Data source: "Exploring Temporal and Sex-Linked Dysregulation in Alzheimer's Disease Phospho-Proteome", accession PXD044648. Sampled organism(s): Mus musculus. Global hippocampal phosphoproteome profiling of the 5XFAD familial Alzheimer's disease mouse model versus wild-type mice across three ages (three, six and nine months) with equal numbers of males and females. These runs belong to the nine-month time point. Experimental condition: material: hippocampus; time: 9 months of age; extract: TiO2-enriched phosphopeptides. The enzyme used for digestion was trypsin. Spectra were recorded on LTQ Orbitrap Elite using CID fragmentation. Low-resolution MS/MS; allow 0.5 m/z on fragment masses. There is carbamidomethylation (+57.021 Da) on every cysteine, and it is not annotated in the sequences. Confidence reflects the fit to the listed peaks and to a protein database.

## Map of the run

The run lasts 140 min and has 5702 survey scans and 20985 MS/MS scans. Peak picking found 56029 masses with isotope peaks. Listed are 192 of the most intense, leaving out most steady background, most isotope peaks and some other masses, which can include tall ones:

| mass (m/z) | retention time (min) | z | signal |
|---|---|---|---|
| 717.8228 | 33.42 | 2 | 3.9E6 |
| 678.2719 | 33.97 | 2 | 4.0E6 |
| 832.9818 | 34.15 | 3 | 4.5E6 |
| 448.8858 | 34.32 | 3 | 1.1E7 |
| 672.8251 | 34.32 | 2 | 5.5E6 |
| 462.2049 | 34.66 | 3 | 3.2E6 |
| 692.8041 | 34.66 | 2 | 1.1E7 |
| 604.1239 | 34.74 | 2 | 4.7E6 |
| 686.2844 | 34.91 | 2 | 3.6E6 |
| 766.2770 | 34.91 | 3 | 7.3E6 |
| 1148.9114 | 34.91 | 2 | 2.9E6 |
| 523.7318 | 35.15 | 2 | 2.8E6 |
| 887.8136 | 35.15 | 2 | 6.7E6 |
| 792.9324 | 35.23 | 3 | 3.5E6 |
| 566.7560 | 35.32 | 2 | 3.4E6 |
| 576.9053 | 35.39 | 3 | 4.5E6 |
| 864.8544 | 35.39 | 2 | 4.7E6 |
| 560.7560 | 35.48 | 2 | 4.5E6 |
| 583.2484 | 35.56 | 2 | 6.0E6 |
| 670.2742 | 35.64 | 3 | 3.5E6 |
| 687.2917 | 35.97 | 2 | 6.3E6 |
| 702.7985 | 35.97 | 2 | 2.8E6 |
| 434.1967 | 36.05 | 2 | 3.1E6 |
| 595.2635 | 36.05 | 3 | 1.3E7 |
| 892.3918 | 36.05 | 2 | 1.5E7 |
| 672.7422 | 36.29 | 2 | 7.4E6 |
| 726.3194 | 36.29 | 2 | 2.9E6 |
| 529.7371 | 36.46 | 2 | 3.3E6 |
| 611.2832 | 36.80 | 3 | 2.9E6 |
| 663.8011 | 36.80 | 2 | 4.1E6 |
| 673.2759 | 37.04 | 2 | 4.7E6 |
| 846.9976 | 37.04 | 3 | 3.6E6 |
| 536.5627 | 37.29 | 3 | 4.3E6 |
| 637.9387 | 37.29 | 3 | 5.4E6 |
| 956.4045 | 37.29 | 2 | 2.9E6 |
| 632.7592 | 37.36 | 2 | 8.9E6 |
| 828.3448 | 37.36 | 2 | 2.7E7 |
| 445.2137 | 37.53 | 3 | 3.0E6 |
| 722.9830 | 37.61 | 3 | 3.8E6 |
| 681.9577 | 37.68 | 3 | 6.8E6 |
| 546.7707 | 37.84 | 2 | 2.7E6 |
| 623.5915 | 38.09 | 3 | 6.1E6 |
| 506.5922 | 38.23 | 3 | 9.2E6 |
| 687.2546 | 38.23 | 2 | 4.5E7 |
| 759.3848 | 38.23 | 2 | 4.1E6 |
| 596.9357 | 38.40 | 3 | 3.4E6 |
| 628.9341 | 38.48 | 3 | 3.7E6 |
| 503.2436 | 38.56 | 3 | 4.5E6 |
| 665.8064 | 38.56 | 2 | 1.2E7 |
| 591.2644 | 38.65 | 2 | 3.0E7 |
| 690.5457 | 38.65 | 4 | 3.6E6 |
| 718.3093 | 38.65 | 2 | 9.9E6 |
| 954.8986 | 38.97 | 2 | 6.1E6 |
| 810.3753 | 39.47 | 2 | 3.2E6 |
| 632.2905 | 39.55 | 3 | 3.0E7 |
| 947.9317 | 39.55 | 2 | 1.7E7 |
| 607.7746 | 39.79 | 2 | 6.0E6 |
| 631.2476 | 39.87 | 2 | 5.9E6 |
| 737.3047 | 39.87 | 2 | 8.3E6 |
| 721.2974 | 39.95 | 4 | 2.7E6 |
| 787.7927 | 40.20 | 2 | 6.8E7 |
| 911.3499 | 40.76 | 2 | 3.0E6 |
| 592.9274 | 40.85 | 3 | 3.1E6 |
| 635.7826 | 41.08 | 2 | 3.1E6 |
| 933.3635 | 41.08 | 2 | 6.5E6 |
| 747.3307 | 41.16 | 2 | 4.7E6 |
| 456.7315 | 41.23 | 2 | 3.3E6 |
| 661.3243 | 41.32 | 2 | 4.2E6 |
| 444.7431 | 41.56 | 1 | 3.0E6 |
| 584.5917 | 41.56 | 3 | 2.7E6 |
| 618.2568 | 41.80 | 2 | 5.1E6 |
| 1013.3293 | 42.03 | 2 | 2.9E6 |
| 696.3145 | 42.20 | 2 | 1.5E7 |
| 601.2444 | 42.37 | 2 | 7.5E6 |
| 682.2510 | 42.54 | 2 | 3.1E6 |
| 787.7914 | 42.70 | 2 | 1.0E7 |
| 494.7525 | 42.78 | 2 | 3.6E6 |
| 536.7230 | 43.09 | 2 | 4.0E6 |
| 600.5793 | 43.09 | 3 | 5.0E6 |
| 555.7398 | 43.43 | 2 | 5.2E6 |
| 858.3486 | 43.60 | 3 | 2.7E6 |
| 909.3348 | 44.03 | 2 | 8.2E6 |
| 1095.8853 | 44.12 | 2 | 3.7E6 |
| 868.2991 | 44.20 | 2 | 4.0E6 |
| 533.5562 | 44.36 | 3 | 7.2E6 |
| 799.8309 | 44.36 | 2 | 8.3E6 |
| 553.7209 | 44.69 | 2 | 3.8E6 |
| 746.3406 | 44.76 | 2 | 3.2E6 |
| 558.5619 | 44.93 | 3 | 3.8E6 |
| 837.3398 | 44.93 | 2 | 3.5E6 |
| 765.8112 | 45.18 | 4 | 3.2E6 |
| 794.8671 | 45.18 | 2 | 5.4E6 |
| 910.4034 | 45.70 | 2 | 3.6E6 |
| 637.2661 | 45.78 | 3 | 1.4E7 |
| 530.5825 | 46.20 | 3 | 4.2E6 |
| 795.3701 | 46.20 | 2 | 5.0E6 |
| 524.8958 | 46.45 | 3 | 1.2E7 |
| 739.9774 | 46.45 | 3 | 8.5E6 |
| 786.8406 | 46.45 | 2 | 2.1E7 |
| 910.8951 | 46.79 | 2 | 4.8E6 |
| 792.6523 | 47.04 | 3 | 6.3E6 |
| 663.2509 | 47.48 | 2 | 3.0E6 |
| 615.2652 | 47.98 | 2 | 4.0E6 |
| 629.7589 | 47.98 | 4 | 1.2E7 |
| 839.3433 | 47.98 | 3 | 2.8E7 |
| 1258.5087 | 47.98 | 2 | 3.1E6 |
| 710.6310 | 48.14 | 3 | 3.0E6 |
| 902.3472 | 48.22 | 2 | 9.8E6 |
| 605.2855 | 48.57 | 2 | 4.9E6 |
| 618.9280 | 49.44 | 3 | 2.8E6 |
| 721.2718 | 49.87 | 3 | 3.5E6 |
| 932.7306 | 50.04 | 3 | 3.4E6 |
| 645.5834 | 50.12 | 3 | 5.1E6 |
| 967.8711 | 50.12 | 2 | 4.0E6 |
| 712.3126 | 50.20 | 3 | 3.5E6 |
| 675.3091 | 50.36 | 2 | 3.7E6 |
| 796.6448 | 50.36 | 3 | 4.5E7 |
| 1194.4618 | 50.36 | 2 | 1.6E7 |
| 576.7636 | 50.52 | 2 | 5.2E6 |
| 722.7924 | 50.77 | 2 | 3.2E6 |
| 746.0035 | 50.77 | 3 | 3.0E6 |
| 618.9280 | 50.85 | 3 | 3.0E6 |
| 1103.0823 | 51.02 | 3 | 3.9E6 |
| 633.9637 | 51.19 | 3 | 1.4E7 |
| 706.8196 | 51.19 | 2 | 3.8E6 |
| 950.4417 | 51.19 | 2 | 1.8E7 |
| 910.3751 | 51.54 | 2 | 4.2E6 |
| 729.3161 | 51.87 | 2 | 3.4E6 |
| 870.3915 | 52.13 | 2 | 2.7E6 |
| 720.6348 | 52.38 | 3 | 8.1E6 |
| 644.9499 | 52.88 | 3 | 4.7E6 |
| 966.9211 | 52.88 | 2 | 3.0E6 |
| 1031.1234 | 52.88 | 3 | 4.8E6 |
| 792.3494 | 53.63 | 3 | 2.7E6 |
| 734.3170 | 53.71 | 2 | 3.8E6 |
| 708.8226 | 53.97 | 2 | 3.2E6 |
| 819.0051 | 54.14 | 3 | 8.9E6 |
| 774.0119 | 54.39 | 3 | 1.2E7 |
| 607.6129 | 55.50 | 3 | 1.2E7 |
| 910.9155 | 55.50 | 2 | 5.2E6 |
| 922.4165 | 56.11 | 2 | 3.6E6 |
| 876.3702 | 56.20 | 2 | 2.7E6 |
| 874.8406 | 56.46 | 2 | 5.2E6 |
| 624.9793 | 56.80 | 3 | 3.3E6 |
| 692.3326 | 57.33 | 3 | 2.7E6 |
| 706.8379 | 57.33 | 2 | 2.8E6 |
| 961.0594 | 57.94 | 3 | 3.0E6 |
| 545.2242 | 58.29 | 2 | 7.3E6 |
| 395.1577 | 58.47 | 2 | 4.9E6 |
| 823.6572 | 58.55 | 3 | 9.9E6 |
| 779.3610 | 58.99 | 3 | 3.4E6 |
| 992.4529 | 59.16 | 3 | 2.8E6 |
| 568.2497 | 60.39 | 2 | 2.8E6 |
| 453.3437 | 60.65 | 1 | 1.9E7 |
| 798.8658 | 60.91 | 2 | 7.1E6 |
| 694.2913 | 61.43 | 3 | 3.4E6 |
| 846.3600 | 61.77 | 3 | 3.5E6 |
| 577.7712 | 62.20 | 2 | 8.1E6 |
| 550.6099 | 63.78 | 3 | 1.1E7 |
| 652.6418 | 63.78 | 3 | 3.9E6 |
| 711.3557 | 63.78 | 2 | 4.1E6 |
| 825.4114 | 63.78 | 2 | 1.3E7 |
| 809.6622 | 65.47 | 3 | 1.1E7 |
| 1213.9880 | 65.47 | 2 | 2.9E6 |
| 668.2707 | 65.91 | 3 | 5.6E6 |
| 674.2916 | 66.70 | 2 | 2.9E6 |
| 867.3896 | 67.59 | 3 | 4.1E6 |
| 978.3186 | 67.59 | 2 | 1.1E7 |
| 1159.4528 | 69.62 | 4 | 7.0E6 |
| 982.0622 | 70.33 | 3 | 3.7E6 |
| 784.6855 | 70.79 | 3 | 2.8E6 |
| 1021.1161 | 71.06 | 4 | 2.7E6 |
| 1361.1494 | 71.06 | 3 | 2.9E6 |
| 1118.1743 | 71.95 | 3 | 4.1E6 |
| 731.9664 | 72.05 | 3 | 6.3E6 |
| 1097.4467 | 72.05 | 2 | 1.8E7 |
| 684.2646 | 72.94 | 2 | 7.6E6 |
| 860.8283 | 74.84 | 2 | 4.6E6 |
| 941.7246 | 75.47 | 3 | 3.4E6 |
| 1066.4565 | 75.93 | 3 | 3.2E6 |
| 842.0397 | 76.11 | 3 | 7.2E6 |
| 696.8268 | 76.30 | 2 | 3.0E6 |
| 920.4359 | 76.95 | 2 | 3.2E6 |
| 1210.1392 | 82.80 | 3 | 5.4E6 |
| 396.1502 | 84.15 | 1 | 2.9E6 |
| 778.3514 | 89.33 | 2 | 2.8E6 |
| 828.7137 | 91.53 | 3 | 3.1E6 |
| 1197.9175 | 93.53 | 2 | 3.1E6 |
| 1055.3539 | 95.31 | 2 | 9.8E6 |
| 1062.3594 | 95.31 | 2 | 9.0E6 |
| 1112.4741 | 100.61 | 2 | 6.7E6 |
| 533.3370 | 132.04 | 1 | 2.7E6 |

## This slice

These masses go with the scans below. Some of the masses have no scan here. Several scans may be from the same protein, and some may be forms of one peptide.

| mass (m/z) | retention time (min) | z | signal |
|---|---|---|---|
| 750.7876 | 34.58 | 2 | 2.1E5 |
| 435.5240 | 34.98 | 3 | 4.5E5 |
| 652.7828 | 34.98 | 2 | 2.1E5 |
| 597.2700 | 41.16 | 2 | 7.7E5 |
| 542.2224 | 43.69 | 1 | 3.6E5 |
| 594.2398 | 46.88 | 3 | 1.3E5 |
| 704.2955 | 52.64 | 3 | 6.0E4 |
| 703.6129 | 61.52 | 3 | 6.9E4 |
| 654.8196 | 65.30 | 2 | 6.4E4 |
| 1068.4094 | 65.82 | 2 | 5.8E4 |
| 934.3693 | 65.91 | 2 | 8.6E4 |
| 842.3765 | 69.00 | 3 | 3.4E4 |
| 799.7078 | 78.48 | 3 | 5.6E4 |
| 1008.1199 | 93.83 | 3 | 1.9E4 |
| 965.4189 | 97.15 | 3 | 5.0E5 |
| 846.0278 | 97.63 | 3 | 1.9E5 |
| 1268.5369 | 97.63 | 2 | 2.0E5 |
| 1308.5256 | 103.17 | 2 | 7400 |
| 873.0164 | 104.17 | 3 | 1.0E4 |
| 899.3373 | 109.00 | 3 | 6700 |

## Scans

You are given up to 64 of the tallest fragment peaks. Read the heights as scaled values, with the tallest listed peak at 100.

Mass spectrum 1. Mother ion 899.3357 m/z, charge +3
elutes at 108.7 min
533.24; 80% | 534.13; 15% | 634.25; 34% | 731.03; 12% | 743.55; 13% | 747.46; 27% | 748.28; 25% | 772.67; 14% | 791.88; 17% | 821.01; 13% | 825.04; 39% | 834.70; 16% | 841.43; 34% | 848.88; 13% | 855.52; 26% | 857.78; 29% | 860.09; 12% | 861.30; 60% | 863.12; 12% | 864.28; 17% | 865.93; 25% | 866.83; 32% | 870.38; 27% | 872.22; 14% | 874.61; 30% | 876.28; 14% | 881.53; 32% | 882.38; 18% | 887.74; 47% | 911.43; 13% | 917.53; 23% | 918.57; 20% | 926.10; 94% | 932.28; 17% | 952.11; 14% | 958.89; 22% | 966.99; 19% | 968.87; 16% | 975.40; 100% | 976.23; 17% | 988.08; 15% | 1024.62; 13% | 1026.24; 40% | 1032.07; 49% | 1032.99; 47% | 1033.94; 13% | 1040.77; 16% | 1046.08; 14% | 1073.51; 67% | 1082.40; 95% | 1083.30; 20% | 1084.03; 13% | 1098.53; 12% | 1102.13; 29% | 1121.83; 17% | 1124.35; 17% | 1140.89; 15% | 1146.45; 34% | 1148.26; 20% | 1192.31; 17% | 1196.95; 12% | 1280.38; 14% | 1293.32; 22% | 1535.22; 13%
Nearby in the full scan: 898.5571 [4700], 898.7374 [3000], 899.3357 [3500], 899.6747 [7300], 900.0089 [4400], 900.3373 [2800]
ID: YVEDT(+79.97)DGS(+79.97)S(+79.97)PEDLMAVLTGAEEK (low); alternatively Y(+79.97)VEDTDGS(+79.97)S(+79.97)PEDLMAVLTGAEEK (very low)
Source protein: Reticulon-3 (Rtn3, Q9ES97), if the peptide is right
Fragment annotation under the best match: 975.40 [b16++] | 1082.40 [b18++] | 926.10 [b15++] | 533.24 [y5+] | 1073.51 [b18-H2O++] | 1032.07 [b17++] | 825.04 [b13++] | 841.43 [b14-H3PO4++] | 634.25 [y6+] | 1146.45 [b20++] | 881.53 [b14-H2O++] | 866.83 [precursor-H3PO4+++] | 1102.13 [b19-H2O++] | 747.46 [y7+] | 917.53 [y9+] | 534.13 [y5+ M+1] | 1535.22 [b12+] | 860.09 [b7+]

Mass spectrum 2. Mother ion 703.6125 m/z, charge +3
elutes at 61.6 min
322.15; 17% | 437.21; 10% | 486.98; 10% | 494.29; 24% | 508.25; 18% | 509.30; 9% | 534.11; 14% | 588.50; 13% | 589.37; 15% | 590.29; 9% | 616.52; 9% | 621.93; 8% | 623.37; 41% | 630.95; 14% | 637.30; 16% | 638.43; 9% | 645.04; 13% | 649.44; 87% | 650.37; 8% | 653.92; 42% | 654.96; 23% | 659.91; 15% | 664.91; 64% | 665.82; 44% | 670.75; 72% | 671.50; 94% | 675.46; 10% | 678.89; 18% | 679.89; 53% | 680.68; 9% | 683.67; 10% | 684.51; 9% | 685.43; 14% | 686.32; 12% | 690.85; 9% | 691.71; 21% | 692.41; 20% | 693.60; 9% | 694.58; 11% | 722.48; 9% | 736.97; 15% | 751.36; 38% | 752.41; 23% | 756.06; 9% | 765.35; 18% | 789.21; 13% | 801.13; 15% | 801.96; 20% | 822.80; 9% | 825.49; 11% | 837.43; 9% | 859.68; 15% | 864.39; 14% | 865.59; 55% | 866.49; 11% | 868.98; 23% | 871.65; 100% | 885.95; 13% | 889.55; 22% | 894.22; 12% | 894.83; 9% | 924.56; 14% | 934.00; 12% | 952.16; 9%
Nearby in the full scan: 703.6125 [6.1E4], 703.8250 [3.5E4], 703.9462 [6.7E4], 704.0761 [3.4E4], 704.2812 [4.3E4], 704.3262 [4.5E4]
ID: DGAESSRDS(+79.97)MEINEADFR (moderate); alternatively DGAESS(+79.97)RDSMEINEADFR (very low); alternatively DGAES(+79.97)SRDSMEINEADFR (very low)
Source protein: Brefeldin A-inhibited guanine nucleotide-exchange protein 3 (Arfgef3, Q3UGY8)
Fragment annotation under the best match: 679.89 [b12++] | 623.37 [b11++] | 751.36 [y6+] | 868.98 [y14++] | 508.25 [y4+] | 322.15 [y2+] | 637.30 [y5+] | 736.97 [b13++] | 864.39 [y7+] | 630.95 [b12-H3PO4++] | 825.49 [y13++] | 437.21 [y3+]

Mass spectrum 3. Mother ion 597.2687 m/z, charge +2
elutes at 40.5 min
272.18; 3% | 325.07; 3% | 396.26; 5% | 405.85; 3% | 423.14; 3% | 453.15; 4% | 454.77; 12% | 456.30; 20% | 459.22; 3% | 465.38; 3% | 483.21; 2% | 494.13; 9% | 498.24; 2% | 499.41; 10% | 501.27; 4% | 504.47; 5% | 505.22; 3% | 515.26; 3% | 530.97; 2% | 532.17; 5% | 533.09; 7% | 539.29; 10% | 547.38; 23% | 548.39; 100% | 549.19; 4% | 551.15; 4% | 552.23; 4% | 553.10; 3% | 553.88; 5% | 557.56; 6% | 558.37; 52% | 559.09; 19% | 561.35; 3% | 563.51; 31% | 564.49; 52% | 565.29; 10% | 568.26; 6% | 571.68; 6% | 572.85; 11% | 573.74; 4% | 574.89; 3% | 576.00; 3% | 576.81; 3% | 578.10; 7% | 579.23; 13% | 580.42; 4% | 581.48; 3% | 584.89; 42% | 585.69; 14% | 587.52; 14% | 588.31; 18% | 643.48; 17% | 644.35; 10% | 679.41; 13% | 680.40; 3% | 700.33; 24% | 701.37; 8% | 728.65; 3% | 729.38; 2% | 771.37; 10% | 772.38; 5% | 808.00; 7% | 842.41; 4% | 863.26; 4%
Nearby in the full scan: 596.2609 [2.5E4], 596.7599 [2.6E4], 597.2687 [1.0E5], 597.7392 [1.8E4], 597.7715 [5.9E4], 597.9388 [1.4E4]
ID: SPS(+79.97)AAGPSGGGLR (moderate); alternatively S(+79.97)PSAAGPSGGGLR (very low)
Source protein: Sphingosine 1-phosphate receptor 5 (S1pr5, Q91X56)
Fragment annotation under the best match: 548.39 [precursor-H3PO4++] | 700.33 [y8+] | 456.30 [y11-H3PO4++] | 588.31 [precursor-H2O++] | 643.48 [y7+] | 771.37 [y9+] | 494.13 [b5+] | 701.37 [y8+ M+1] | 533.09 [b6-H2O+] | 396.26 [b5-H3PO4+] | 772.38 [y9+ M+1] | 453.15 [b6-H3PO4+] | 551.15 [b6+] | 842.41 [y10+] | 459.22 [y5+] | 325.07 [b4-H3PO4+] | 423.14 [b4+]

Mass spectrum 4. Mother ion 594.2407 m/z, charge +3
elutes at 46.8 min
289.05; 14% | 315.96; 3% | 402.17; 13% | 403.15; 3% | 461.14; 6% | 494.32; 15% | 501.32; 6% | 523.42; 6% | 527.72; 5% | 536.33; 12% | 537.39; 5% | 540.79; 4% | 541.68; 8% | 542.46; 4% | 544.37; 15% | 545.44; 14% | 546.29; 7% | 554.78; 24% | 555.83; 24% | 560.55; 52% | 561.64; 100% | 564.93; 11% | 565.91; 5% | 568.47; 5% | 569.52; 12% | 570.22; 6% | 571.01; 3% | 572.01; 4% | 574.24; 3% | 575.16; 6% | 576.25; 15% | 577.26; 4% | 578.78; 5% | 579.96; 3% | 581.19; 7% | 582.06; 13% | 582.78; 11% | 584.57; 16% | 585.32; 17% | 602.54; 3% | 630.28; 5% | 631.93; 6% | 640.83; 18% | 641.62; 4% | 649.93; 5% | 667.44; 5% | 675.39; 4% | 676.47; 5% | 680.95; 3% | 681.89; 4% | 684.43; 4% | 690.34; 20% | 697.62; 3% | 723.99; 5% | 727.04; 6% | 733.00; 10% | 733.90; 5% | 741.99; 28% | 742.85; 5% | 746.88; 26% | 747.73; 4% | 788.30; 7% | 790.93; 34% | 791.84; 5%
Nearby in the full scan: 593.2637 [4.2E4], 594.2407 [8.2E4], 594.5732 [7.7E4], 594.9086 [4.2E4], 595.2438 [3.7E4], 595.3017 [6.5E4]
ID: AEDS(+79.97)SEGHEEEVLGGR (low); alternatively AEDSS(+79.97)EGHEEEVLGGR (low)
Source protein: Receptor-type tyrosine-protein phosphatase-like N (Ptprn, Q60673)
Fragment annotation under the best match: 561.64 [precursor-H3PO4+++] | 790.93 [y14++] | 741.99 [y14-H3PO4++] | 746.88 [b13++] | 690.34 [b12++] | 640.83 [b11++ or y12-H2O++] | 576.25 [b10++] | 289.05 [y3+] | 402.17 [y4+] | 541.68 [y10++] | 570.22 [b5+] | 501.32 [y5+] | 630.28 [y6+] | 403.15 [y4+ M+1]

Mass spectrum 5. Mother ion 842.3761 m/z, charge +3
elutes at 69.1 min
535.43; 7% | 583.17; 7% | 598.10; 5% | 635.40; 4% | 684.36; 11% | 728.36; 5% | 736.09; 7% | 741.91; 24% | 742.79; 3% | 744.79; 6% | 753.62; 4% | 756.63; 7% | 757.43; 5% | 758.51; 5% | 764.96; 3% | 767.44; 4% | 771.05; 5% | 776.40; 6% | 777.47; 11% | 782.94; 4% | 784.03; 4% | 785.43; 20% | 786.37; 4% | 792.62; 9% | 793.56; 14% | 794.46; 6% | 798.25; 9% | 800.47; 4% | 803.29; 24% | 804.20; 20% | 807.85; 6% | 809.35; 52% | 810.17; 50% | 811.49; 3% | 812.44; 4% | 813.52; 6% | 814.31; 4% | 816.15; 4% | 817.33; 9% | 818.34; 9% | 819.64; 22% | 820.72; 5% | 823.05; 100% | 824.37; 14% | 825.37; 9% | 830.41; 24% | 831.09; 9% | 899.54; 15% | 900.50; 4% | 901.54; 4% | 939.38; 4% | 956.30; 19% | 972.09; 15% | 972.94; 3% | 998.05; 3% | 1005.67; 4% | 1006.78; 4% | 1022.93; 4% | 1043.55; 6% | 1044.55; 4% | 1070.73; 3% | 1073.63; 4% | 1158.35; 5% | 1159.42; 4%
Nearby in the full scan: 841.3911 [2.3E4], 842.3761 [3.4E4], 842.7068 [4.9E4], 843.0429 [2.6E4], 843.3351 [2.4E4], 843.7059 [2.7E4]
ID: GSAGNEVIDLSDPASNSTNLS(+79.97)PDGK (high)
Source protein: NEDD4-binding protein 1 (N4bp1, Q6A037)
Fragment annotation: 809.35 [precursor-H3PO4+++] | 741.91 [y14++] | 785.43 [y15++] | 956.30 [y18++ or b10+] | 899.54 [y17++] | 972.09 [b20++] | 684.36 [y13++] | 583.17 [y5+] | 1043.55 [b11+] | 813.52 [y8-H3PO4+] | 728.36 [b8+] | 1044.55 [b11+ M+1]

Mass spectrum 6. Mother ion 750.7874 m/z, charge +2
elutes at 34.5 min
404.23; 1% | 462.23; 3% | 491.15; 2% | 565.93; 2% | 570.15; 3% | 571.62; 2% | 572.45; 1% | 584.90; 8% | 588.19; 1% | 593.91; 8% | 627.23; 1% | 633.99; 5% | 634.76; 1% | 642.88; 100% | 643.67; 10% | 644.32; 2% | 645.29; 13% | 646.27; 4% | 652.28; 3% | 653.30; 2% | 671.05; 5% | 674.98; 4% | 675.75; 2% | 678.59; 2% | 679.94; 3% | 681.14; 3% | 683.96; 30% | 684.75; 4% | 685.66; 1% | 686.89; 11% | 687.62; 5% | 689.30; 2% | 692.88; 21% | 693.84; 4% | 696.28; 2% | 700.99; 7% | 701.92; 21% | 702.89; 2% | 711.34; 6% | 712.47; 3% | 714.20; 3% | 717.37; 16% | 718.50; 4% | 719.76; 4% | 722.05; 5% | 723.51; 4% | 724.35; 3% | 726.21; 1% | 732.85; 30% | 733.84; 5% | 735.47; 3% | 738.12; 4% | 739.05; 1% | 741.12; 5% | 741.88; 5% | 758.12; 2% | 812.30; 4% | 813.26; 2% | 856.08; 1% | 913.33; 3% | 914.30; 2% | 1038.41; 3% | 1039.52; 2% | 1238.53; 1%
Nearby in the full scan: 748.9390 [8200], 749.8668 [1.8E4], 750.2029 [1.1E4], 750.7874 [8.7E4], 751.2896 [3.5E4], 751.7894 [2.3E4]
ID: ESPGGCTS(+79.97)PGSQEK (very high)
Source protein: Microtubule-associated protein 9 (Map9, Q3TRR0)
Fragment annotation: 642.88 [y12++] | 701.92 [precursor-H3PO4++] | 645.29 [y6+] | 593.91 [y12-H3PO4++] | 812.30 [y7+] | 646.27 [y6+ M+1] | 913.33 [y8+] | 570.15 [b6-H2O+] | 714.20 [y7-H3PO4+] | 813.26 [y7+ M+1] | 914.30 [y8+ M+1]

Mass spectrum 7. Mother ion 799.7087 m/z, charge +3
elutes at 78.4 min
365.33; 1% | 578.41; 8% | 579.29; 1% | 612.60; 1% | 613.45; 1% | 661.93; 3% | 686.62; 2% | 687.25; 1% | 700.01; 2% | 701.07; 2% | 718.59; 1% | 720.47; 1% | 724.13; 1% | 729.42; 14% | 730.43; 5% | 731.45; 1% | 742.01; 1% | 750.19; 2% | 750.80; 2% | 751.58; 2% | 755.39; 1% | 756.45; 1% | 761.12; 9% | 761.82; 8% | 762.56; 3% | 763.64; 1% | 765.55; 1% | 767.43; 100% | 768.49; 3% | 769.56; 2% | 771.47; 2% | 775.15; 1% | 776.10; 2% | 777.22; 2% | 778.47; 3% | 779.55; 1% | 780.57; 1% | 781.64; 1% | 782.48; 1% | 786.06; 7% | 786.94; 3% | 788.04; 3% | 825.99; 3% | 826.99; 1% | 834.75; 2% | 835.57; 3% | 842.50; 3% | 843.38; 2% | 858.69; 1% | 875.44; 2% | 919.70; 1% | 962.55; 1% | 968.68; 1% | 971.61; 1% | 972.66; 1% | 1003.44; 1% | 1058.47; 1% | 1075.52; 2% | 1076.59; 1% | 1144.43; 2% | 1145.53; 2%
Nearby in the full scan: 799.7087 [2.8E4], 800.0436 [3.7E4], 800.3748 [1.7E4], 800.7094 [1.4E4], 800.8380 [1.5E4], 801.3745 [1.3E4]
ID: AEHICTYSLS(+79.97)PSELPVASVEK (high)
Source protein: Reticulon-3 (Rtn3, Q9ES97)
Fragment annotation: 767.43 [precursor-H3PO4+++] | 729.42 [y7+] | 578.41 [y11++] | 761.82 [y14++] | 786.06 [b14-H3PO4++] | 730.43 [y7+ M+1] | 825.99 [b14-H2O++] | 842.50 [y8+] | 778.47 [b13++] | 875.44 [b7+]

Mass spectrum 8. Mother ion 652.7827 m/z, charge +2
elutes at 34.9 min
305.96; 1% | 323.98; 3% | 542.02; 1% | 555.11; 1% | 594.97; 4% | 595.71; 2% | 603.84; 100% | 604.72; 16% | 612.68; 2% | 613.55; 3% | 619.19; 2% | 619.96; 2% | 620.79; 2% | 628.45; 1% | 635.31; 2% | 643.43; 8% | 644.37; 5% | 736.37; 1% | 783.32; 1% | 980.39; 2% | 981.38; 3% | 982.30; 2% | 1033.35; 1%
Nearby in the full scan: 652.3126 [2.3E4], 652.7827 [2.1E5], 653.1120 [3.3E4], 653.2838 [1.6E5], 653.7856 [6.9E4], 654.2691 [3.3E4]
ID: RS(+79.97)PTHEMNPR (high)
Source protein: Opalin (Opalin, Q7M750)
Fragment annotation: 603.84 [precursor-H3PO4++] | 981.38 [y8+] | 323.98 [b2+] | 982.30 [y8+ M+1] | 1033.35 [b8+]

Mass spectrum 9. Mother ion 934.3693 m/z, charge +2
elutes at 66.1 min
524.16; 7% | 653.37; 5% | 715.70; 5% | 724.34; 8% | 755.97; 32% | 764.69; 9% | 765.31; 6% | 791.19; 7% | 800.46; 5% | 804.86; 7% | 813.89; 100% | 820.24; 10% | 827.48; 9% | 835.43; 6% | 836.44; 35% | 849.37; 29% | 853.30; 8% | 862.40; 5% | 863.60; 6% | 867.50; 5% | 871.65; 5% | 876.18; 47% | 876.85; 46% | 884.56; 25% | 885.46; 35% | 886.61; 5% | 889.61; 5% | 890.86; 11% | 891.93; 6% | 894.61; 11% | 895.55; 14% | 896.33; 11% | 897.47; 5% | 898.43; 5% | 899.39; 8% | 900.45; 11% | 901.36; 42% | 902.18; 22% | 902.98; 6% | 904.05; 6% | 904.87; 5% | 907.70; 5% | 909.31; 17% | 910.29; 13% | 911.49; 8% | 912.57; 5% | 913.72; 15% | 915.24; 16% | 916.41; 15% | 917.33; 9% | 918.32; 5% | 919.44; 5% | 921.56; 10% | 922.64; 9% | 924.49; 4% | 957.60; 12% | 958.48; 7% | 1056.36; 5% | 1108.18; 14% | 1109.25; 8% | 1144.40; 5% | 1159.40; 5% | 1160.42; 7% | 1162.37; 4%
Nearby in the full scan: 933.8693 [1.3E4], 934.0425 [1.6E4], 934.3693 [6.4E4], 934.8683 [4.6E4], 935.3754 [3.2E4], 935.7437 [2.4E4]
ID: VAAPSS(+79.97)S(+79.97)PSAEAEYWR (low); alternatively VAAPS(+79.97)SS(+79.97)PSAEAEYWR (very low); alternatively VAAPS(+79.97)S(+79.97)SPSAEAEYWR (very low); alternatively VAAPSSS(+79.97)PS(+79.97)AEAEYWR (very low)
Source protein: Brefeldin A-inhibited guanine nucleotide-exchange protein 3 (Arfgef3, Q3UGY8)
Fragment annotation under the best match: 813.89 [y13++] | 885.46 [precursor-H3PO4++] | 849.37 [y14++] | 724.34 [y5+] | 853.30 [y6+] | 524.16 [y3+] | 835.43 [y6-H2O+] | 653.37 [y4+] | 1144.40 [b11+] | 924.49 [y7+]

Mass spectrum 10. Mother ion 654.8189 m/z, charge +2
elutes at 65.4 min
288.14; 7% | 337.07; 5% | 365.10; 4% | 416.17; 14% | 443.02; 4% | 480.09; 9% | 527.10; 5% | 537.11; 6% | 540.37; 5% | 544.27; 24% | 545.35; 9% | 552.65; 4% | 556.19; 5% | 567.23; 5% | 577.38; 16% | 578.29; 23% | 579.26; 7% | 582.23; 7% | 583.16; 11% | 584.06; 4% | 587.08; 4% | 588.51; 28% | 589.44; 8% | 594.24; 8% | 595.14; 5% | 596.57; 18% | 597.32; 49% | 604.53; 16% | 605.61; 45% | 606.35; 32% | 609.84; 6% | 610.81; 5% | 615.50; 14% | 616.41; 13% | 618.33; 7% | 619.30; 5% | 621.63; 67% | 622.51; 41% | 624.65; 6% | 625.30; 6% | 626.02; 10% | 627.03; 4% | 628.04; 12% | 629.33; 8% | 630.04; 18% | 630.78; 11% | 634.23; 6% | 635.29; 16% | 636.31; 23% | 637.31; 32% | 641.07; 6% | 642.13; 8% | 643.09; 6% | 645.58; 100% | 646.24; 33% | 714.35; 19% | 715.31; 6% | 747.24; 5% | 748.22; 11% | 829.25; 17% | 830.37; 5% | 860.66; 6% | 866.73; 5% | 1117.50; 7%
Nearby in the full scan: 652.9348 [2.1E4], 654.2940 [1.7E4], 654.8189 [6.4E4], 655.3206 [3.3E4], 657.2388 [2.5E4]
ID: QAS(+79.97)LDGLQQLR (moderate)
Source protein: TBC1 domain family member 25 (Tbc1d25, A1A5B6), if the peptide is right
Fragment annotation: 645.58 [precursor-H2O++] | 605.61 [precursor-H3PO4++] | 544.27 [y4+] | 714.35 [y6+] | 829.25 [y7+] | 635.29 [b6-NH3+] | 416.17 [y3+] | 748.22 [b7-NH3+] | 480.09 [b4+] | 545.35 [y4+ M+1] | 1117.50 [b10-NH3+] | 288.14 [y2+] | 634.23 [b6-H2O+] | 715.31 [y6+ M+1] | 830.37 [y7+ M+1] | 567.23 [a5+] | 747.24 [b7-H2O+]

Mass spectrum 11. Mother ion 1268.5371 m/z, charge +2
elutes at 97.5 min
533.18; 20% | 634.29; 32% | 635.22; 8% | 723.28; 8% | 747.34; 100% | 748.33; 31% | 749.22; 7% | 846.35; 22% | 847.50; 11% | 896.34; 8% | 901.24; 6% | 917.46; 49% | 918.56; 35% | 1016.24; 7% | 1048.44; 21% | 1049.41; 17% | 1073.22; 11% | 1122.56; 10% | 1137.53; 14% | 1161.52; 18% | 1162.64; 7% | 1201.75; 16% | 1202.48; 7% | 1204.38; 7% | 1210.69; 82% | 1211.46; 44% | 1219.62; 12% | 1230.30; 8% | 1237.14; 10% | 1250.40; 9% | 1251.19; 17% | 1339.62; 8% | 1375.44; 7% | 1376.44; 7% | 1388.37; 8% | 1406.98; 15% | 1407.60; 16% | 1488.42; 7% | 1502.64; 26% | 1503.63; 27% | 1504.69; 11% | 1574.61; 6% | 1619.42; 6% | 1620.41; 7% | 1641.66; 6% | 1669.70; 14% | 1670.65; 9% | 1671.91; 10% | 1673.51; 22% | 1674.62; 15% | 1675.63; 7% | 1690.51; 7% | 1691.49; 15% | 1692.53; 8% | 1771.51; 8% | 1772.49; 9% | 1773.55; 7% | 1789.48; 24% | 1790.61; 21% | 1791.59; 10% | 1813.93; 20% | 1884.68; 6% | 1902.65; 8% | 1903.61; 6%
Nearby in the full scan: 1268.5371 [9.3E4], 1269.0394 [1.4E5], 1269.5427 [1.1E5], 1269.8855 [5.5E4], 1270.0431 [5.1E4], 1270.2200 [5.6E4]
ID: YVEDTDGSS(+79.97)PEDLMAVLTGAEEK (high); alternatively YVEDTDGS(+79.97)SPEDLMAVLTGAEEK (very low)
Source protein: Reticulon-3 (Rtn3, Q9ES97)
Fragment annotation under the best match: 747.34 [y7+] | 917.46 [y9+] | 918.56 [y9+ M+1] | 634.29 [y6+] | 748.33 [y7+ M+1] | 1503.63 [y14+ M+1] | 1502.64 [y14+] | 1789.48 [b16+] | 846.35 [y8+] | 1048.44 [y10+] | 1790.61 [b16+ M+1] | 533.18 [y5+] | 1161.52 [y11+] | 1049.41 [y10+ M+1] | 1691.49 [b16-H3PO4+] | 1669.70 [y15+] | 1137.53 [y21++] | 1219.62 [precursor-H3PO4++] | 1073.22 [y20++] | 847.50 [y8+ M+1] | 1670.65 [y15+ M+1] | 635.22 [y6+ M+1] | 723.28 [b6+] | 1771.51 [b16-H2O+] | 1902.65 [b17+] | 1692.53 [b16-H3PO4+ M+1] | 1620.41 [b14+ M+1] | 1162.64 [y11+ M+1] | 1488.42 [b13+] | 1375.44 [b12+] | 1376.44 [b12+ M+1] | 1016.24 [b9-H2O+] | 1690.51 [b15+] | 1903.61 [b17+ M+1] | 1619.42 [b14+] | 1884.68 [b17-H2O+]

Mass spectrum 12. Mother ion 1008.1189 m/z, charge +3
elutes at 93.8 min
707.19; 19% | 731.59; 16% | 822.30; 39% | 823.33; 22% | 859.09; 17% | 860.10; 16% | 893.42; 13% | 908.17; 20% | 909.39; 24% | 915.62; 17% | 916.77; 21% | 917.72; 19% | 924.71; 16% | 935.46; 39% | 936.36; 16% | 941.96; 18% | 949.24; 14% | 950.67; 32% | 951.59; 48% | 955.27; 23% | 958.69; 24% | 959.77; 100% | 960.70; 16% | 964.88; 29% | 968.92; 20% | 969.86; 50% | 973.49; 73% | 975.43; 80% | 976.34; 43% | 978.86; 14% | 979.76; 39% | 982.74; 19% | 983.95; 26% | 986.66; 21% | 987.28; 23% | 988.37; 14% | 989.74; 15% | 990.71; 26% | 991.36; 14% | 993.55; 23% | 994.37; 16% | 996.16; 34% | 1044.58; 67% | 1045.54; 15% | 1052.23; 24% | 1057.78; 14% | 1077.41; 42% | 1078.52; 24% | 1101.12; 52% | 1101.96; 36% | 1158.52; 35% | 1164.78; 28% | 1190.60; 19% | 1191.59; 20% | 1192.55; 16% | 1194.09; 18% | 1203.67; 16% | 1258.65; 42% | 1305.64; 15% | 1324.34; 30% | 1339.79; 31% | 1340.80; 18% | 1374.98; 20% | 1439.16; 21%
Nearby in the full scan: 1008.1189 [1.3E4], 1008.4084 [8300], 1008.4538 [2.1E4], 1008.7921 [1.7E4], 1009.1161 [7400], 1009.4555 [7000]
ID: KSEPSS(+79.97)PDHGSSAIEQDLAALDAEMTQK (moderate); alternatively KSEPS(+79.97)SPDHGSSAIEQDLAALDAEMTQK (very low); alternatively KS(+79.97)EPSSPDHGSSAIEQDLAALDAEMTQK (very low)
Source protein: 1-phosphatidylinositol 4,5-bisphosphate phosphodiesterase beta-1 (Plcb1, Q9Z1B3)
Fragment annotation under the best match: 975.43 [precursor-H3PO4+++] | 973.49 [b18++] | 1044.58 [b20++] | 1101.12 [b21++] | 1077.41 [y10+] | 1258.65 [b24++] | 822.30 [y7+] | 935.46 [y8+] | 1158.52 [b22++] | 1339.79 [y25++] | 1324.34 [b25++] | 1078.52 [y10+ M+1] | 823.33 [y7+ M+1] | 916.77 [b17++ or b26+++] | 908.17 [b8+] | 1190.60 [y11+] | 707.19 [y6+] | 1194.09 [b23++] | 936.36 [y8+ M+1] | 1305.64 [y12+] | 989.74 [y19++]

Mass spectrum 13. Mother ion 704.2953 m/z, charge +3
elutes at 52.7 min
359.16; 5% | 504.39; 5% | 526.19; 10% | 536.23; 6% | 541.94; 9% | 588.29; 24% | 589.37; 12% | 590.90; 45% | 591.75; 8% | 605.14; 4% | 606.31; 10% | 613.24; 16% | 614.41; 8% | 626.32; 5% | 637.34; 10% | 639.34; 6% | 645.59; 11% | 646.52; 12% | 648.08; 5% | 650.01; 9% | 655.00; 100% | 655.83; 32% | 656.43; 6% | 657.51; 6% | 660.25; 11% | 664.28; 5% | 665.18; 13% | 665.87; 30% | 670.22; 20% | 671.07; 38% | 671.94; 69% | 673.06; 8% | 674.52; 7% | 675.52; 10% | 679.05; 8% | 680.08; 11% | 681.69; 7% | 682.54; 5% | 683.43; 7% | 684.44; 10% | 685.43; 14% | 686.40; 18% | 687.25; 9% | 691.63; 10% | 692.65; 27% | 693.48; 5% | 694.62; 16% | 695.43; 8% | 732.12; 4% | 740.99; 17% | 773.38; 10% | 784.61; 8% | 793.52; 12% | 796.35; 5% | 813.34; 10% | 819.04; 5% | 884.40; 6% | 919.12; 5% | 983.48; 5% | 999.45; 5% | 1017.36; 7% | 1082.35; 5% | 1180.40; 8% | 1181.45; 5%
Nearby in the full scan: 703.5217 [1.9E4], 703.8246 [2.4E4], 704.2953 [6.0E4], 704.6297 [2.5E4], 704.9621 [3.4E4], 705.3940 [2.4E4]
ID: QSS(+79.97)VTSQSQDVASLSS(+79.97)PSR (very low); alternatively QS(+79.97)SVTSQSQDVASLSS(+79.97)PSR (very low); alternatively QSSVT(+79.97)SQSQDVASLSS(+79.97)PSR (very low); alternatively QSSVTS(+79.97)QSQDVASLSS(+79.97)PSR (very low)
Source protein: Calcium-transporting ATPase (Atp2b2, S4R1C4), if the peptide is right
Fragment annotation under the best match: 671.94 [precursor-H3PO4+++] | 670.22 [b6+] | 740.99 [b14-H2O++] | 613.24 [y5+] | 793.52 [b15++] | 813.34 [y7+] | 684.44 [b13-H2O++] | 526.19 [y4+] | 650.01 [b12++] | 784.61 [b15-H2O++] | 884.40 [y8+] | 359.16 [y3+] | 796.35 [y7-NH3+] | 983.48 [y9+]

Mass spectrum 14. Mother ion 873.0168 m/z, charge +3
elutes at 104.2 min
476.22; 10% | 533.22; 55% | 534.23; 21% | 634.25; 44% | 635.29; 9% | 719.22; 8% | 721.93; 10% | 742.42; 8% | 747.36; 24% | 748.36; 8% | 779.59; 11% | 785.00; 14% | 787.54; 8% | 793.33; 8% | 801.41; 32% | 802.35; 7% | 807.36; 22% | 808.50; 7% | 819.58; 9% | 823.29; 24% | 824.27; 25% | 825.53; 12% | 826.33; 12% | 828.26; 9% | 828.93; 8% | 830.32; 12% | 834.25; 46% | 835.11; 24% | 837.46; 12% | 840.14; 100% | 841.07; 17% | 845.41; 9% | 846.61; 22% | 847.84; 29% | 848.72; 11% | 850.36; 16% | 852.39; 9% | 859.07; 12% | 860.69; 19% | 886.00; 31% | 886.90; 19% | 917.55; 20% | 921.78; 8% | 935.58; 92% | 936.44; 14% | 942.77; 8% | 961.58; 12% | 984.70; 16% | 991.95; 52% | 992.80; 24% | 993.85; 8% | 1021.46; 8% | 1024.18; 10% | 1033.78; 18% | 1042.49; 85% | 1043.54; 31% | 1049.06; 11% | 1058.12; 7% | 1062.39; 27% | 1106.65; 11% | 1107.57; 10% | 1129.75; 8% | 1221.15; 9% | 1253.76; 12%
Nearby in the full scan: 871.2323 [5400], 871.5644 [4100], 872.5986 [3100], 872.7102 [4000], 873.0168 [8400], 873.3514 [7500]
ID: YVEDT(+79.97)DGSS(+79.97)PEDLMAVLTGAEEK as its M+1 isotope (very low); alternatively YVEDTDGS(+79.97)S(+79.97)PEDLMAVLTGAEEK as its M+1 isotope (very low); alternatively Y(+79.97)VEDTDGSS(+79.97)PEDLMAVLTGAEEK as its M+1 isotope (very low); alternatively YVEDT(+79.97)DGS(+79.97)SPEDLMAVLTGAEEK as its M+1 isotope (very low)
Source protein: Reticulon-3 (Rtn3, Q9ES97)
Fragment annotation under the best match: 840.14 [precursor-H3PO4+++] | 935.58 [b16++] | 1042.49 [b18++] | 533.22 [y5+] | 991.95 [b17++] | 634.25 [y6+] | 801.41 [b14-H3PO4++] | 886.00 [b15++] | 747.36 [y7+] | 846.61 [y8+] | 534.23 [y5+ M+1] | 917.55 [y9+] | 850.36 [b14++] | 785.00 [b13++] | 1106.65 [b20++] | 476.22 [y4+] | 635.29 [y6+ M+1] | 748.36 [y7+ M+1] | 719.22 [b12-H2O++]

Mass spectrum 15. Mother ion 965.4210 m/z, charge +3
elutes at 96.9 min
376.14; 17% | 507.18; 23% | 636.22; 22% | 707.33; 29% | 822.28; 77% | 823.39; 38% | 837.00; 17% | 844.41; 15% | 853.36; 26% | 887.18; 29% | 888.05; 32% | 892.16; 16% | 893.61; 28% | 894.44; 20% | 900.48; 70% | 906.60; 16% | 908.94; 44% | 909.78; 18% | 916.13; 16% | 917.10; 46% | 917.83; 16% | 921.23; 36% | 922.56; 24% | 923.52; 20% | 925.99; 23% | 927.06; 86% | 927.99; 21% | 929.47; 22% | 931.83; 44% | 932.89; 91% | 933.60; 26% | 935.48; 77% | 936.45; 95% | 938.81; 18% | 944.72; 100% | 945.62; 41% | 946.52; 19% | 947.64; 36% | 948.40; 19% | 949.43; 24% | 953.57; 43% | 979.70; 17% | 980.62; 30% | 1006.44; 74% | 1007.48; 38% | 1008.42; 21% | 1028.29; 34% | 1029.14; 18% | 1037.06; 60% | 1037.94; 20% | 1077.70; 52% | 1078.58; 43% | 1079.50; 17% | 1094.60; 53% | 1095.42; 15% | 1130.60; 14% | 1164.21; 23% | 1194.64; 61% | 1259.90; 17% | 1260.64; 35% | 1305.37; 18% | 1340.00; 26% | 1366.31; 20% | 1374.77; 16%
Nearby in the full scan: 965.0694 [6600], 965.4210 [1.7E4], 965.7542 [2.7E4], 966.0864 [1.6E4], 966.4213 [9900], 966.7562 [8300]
ID: SEPSS(+79.97)PDHGSSAIEQDLAALDAEMTQK (low); alternatively SEPS(+79.97)SPDHGSSAIEQDLAALDAEMTQK (very low); alternatively S(+79.97)EPSSPDHGSSAIEQDLAALDAEMTQK (very low); alternatively SEPSSPDHGSS(+79.97)AIEQDLAALDAEMTQK (very low)
Source protein: 1-phosphatidylinositol 4,5-bisphosphate phosphodiesterase beta-1 (Plcb1, Q9Z1B3)
Fragment annotation under the best match: 944.72 [b18++] | 932.89 [precursor-H3PO4+++] | 935.48 [y8+] | 822.28 [y7+] | 1006.44 [y9+] | 900.48 [b17-H2O++] | 1194.64 [b23++] | 1037.06 [b20++] | 1094.60 [b21++] | 1077.70 [y10+] | 931.83 [b19-H3PO4++] | 1078.58 [y10+ M+1] | 823.39 [y7+ M+1] | 1007.48 [y9+ M+1] | 980.62 [b19++] | 707.33 [y6+] | 893.61 [y25+++] | 1340.00 [y25++] | 1164.21 [y22++] | 507.18 [y4+] | 636.22 [y5+] | 1305.37 [y12+] | 376.14 [y3+] | 1259.90 [b24++] | 1374.77 [b26++] | 917.83 [y17++]

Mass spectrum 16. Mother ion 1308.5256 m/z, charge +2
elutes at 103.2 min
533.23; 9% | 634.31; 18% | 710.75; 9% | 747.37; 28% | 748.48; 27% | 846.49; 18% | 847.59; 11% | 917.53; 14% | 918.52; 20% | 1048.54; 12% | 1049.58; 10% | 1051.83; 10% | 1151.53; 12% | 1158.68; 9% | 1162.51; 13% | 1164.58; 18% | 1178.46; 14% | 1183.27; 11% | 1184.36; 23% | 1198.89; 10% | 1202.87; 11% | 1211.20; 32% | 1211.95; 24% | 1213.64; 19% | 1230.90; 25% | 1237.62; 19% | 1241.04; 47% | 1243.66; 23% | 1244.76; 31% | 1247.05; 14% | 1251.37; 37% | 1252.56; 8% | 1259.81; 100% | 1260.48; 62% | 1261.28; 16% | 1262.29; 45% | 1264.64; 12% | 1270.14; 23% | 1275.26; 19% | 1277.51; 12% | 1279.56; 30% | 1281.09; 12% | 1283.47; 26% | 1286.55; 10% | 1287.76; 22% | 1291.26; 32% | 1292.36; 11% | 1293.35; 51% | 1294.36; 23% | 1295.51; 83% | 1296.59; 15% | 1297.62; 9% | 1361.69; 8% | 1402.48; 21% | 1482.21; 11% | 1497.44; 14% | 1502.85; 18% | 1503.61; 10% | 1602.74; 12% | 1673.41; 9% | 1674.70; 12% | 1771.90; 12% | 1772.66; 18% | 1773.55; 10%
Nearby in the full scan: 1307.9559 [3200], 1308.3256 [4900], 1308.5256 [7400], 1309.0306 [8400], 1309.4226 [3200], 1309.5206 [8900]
Relative to scan 11, the neutral mass is about 79.98 Da heavier. Shared peaks include scan 11's y5+, y6+, y7+, y8+, y9+, y10+ and y14+.
ID: YVEDTDGS(+79.97)S(+79.97)PEDLMAVLTGAEEK (moderate); alternatively YVEDT(+79.97)DGSS(+79.97)PEDLMAVLTGAEEK (very low)
Source protein: Reticulon-3 (Rtn3, Q9ES97)
Fragment annotation under the best match: 1259.81 [precursor-H3PO4++] | 1211.20 [b10+] | 747.37 [y7+] | 634.31 [y6+] | 846.49 [y8+] | 1502.85 [y14+] | 917.53 [y9+] | 1048.54 [y10+] | 847.59 [y8+ M+1] | 1183.27 [a10+] | 1049.58 [y10+ M+1] | 533.23 [y5+]

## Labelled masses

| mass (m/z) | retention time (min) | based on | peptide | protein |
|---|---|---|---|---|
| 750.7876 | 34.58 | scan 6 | ESPGGCTS(+79.97)PGSQEK | Map9 |
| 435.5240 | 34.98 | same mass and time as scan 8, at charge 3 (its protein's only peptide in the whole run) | RS(+79.97)PTHEMNPR | Opalin (rests on one peptide) |
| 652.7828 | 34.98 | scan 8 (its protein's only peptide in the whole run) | RS(+79.97)PTHEMNPR | Opalin (rests on one peptide) |
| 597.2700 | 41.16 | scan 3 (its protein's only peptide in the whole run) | SPS(+79.97)AAGPSGGGLR (site uncertain) | S1pr5 (rests on one peptide) |
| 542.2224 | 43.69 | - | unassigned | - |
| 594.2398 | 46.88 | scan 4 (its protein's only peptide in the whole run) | AEDS(+79.97)SEGHEEEVLGGR (site uncertain) | Ptprn (rests on one peptide) |
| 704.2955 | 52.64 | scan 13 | QSS(+79.97)VTSQSQDVASLSS(+79.97)PSR (only a guess) | Atp2b2, if the peptide is right |
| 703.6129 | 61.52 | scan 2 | DGAESSRDS(+79.97)MEINEADFR (site uncertain) | Arfgef3 |
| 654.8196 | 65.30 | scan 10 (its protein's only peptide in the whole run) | QAS(+79.97)LDGLQQLR (uncertain) | Tbc1d25, if the peptide is right (rests on one peptide) |
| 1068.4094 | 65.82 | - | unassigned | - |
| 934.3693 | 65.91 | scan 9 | VAAPSS(+79.97)S(+79.97)PSAEAEYWR (site uncertain) | Arfgef3 |
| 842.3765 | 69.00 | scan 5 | GSAGNEVIDLSDPASNSTNLS(+79.97)PDGK | N4bp1 |
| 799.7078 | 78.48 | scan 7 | AEHICTYSLS(+79.97)PSELPVASVEK | Rtn3 |
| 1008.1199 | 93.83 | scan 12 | KSEPSS(+79.97)PDHGSSAIEQDLAALDAEMTQK (site uncertain) | Plcb1 |
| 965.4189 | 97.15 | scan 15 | SEPSS(+79.97)PDHGSSAIEQDLAALDAEMTQK (site uncertain) | Plcb1 |
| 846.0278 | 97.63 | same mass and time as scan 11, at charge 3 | YVEDTDGSS(+79.97)PEDLMAVLTGAEEK (site uncertain) | Rtn3 |
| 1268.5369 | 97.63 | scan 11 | YVEDTDGSS(+79.97)PEDLMAVLTGAEEK (site uncertain) | Rtn3 |
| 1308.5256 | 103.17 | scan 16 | YVEDTDGS(+79.97)S(+79.97)PEDLMAVLTGAEEK (site uncertain) | Rtn3 |
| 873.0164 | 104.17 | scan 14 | YVEDT(+79.97)DGSS(+79.97)PEDLMAVLTGAEEK as its M+1 isotope (site uncertain) | Rtn3 |
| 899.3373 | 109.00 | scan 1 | YVEDT(+79.97)DGS(+79.97)S(+79.97)PEDLMAVLTGAEEK (uncertain) | Rtn3, if the peptide is right |

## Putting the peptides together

- Scans 2 and 9: 2 peptides of Brefeldin A-inhibited guanine nucleotide-exchange protein 3 (Arfgef3, Q3UGY8). These scans cover residues 463-480 and 1640-1655 of its 2170 residues.
- Scans 7, 11, 14 and 16: 2 peptides of Reticulon-3 (Rtn3, Q9ES97). These scans cover residues 208-228 and 589-611 of its 964 residues. Scan 1 may belong here too.
- Scans 12 and 15: 2 peptides of 1-phosphatidylinositol 4,5-bisphosphate phosphodiesterase beta-1 (Plcb1, Q9Z1B3). These scans cover residues 977-1004 of its 1216 residues.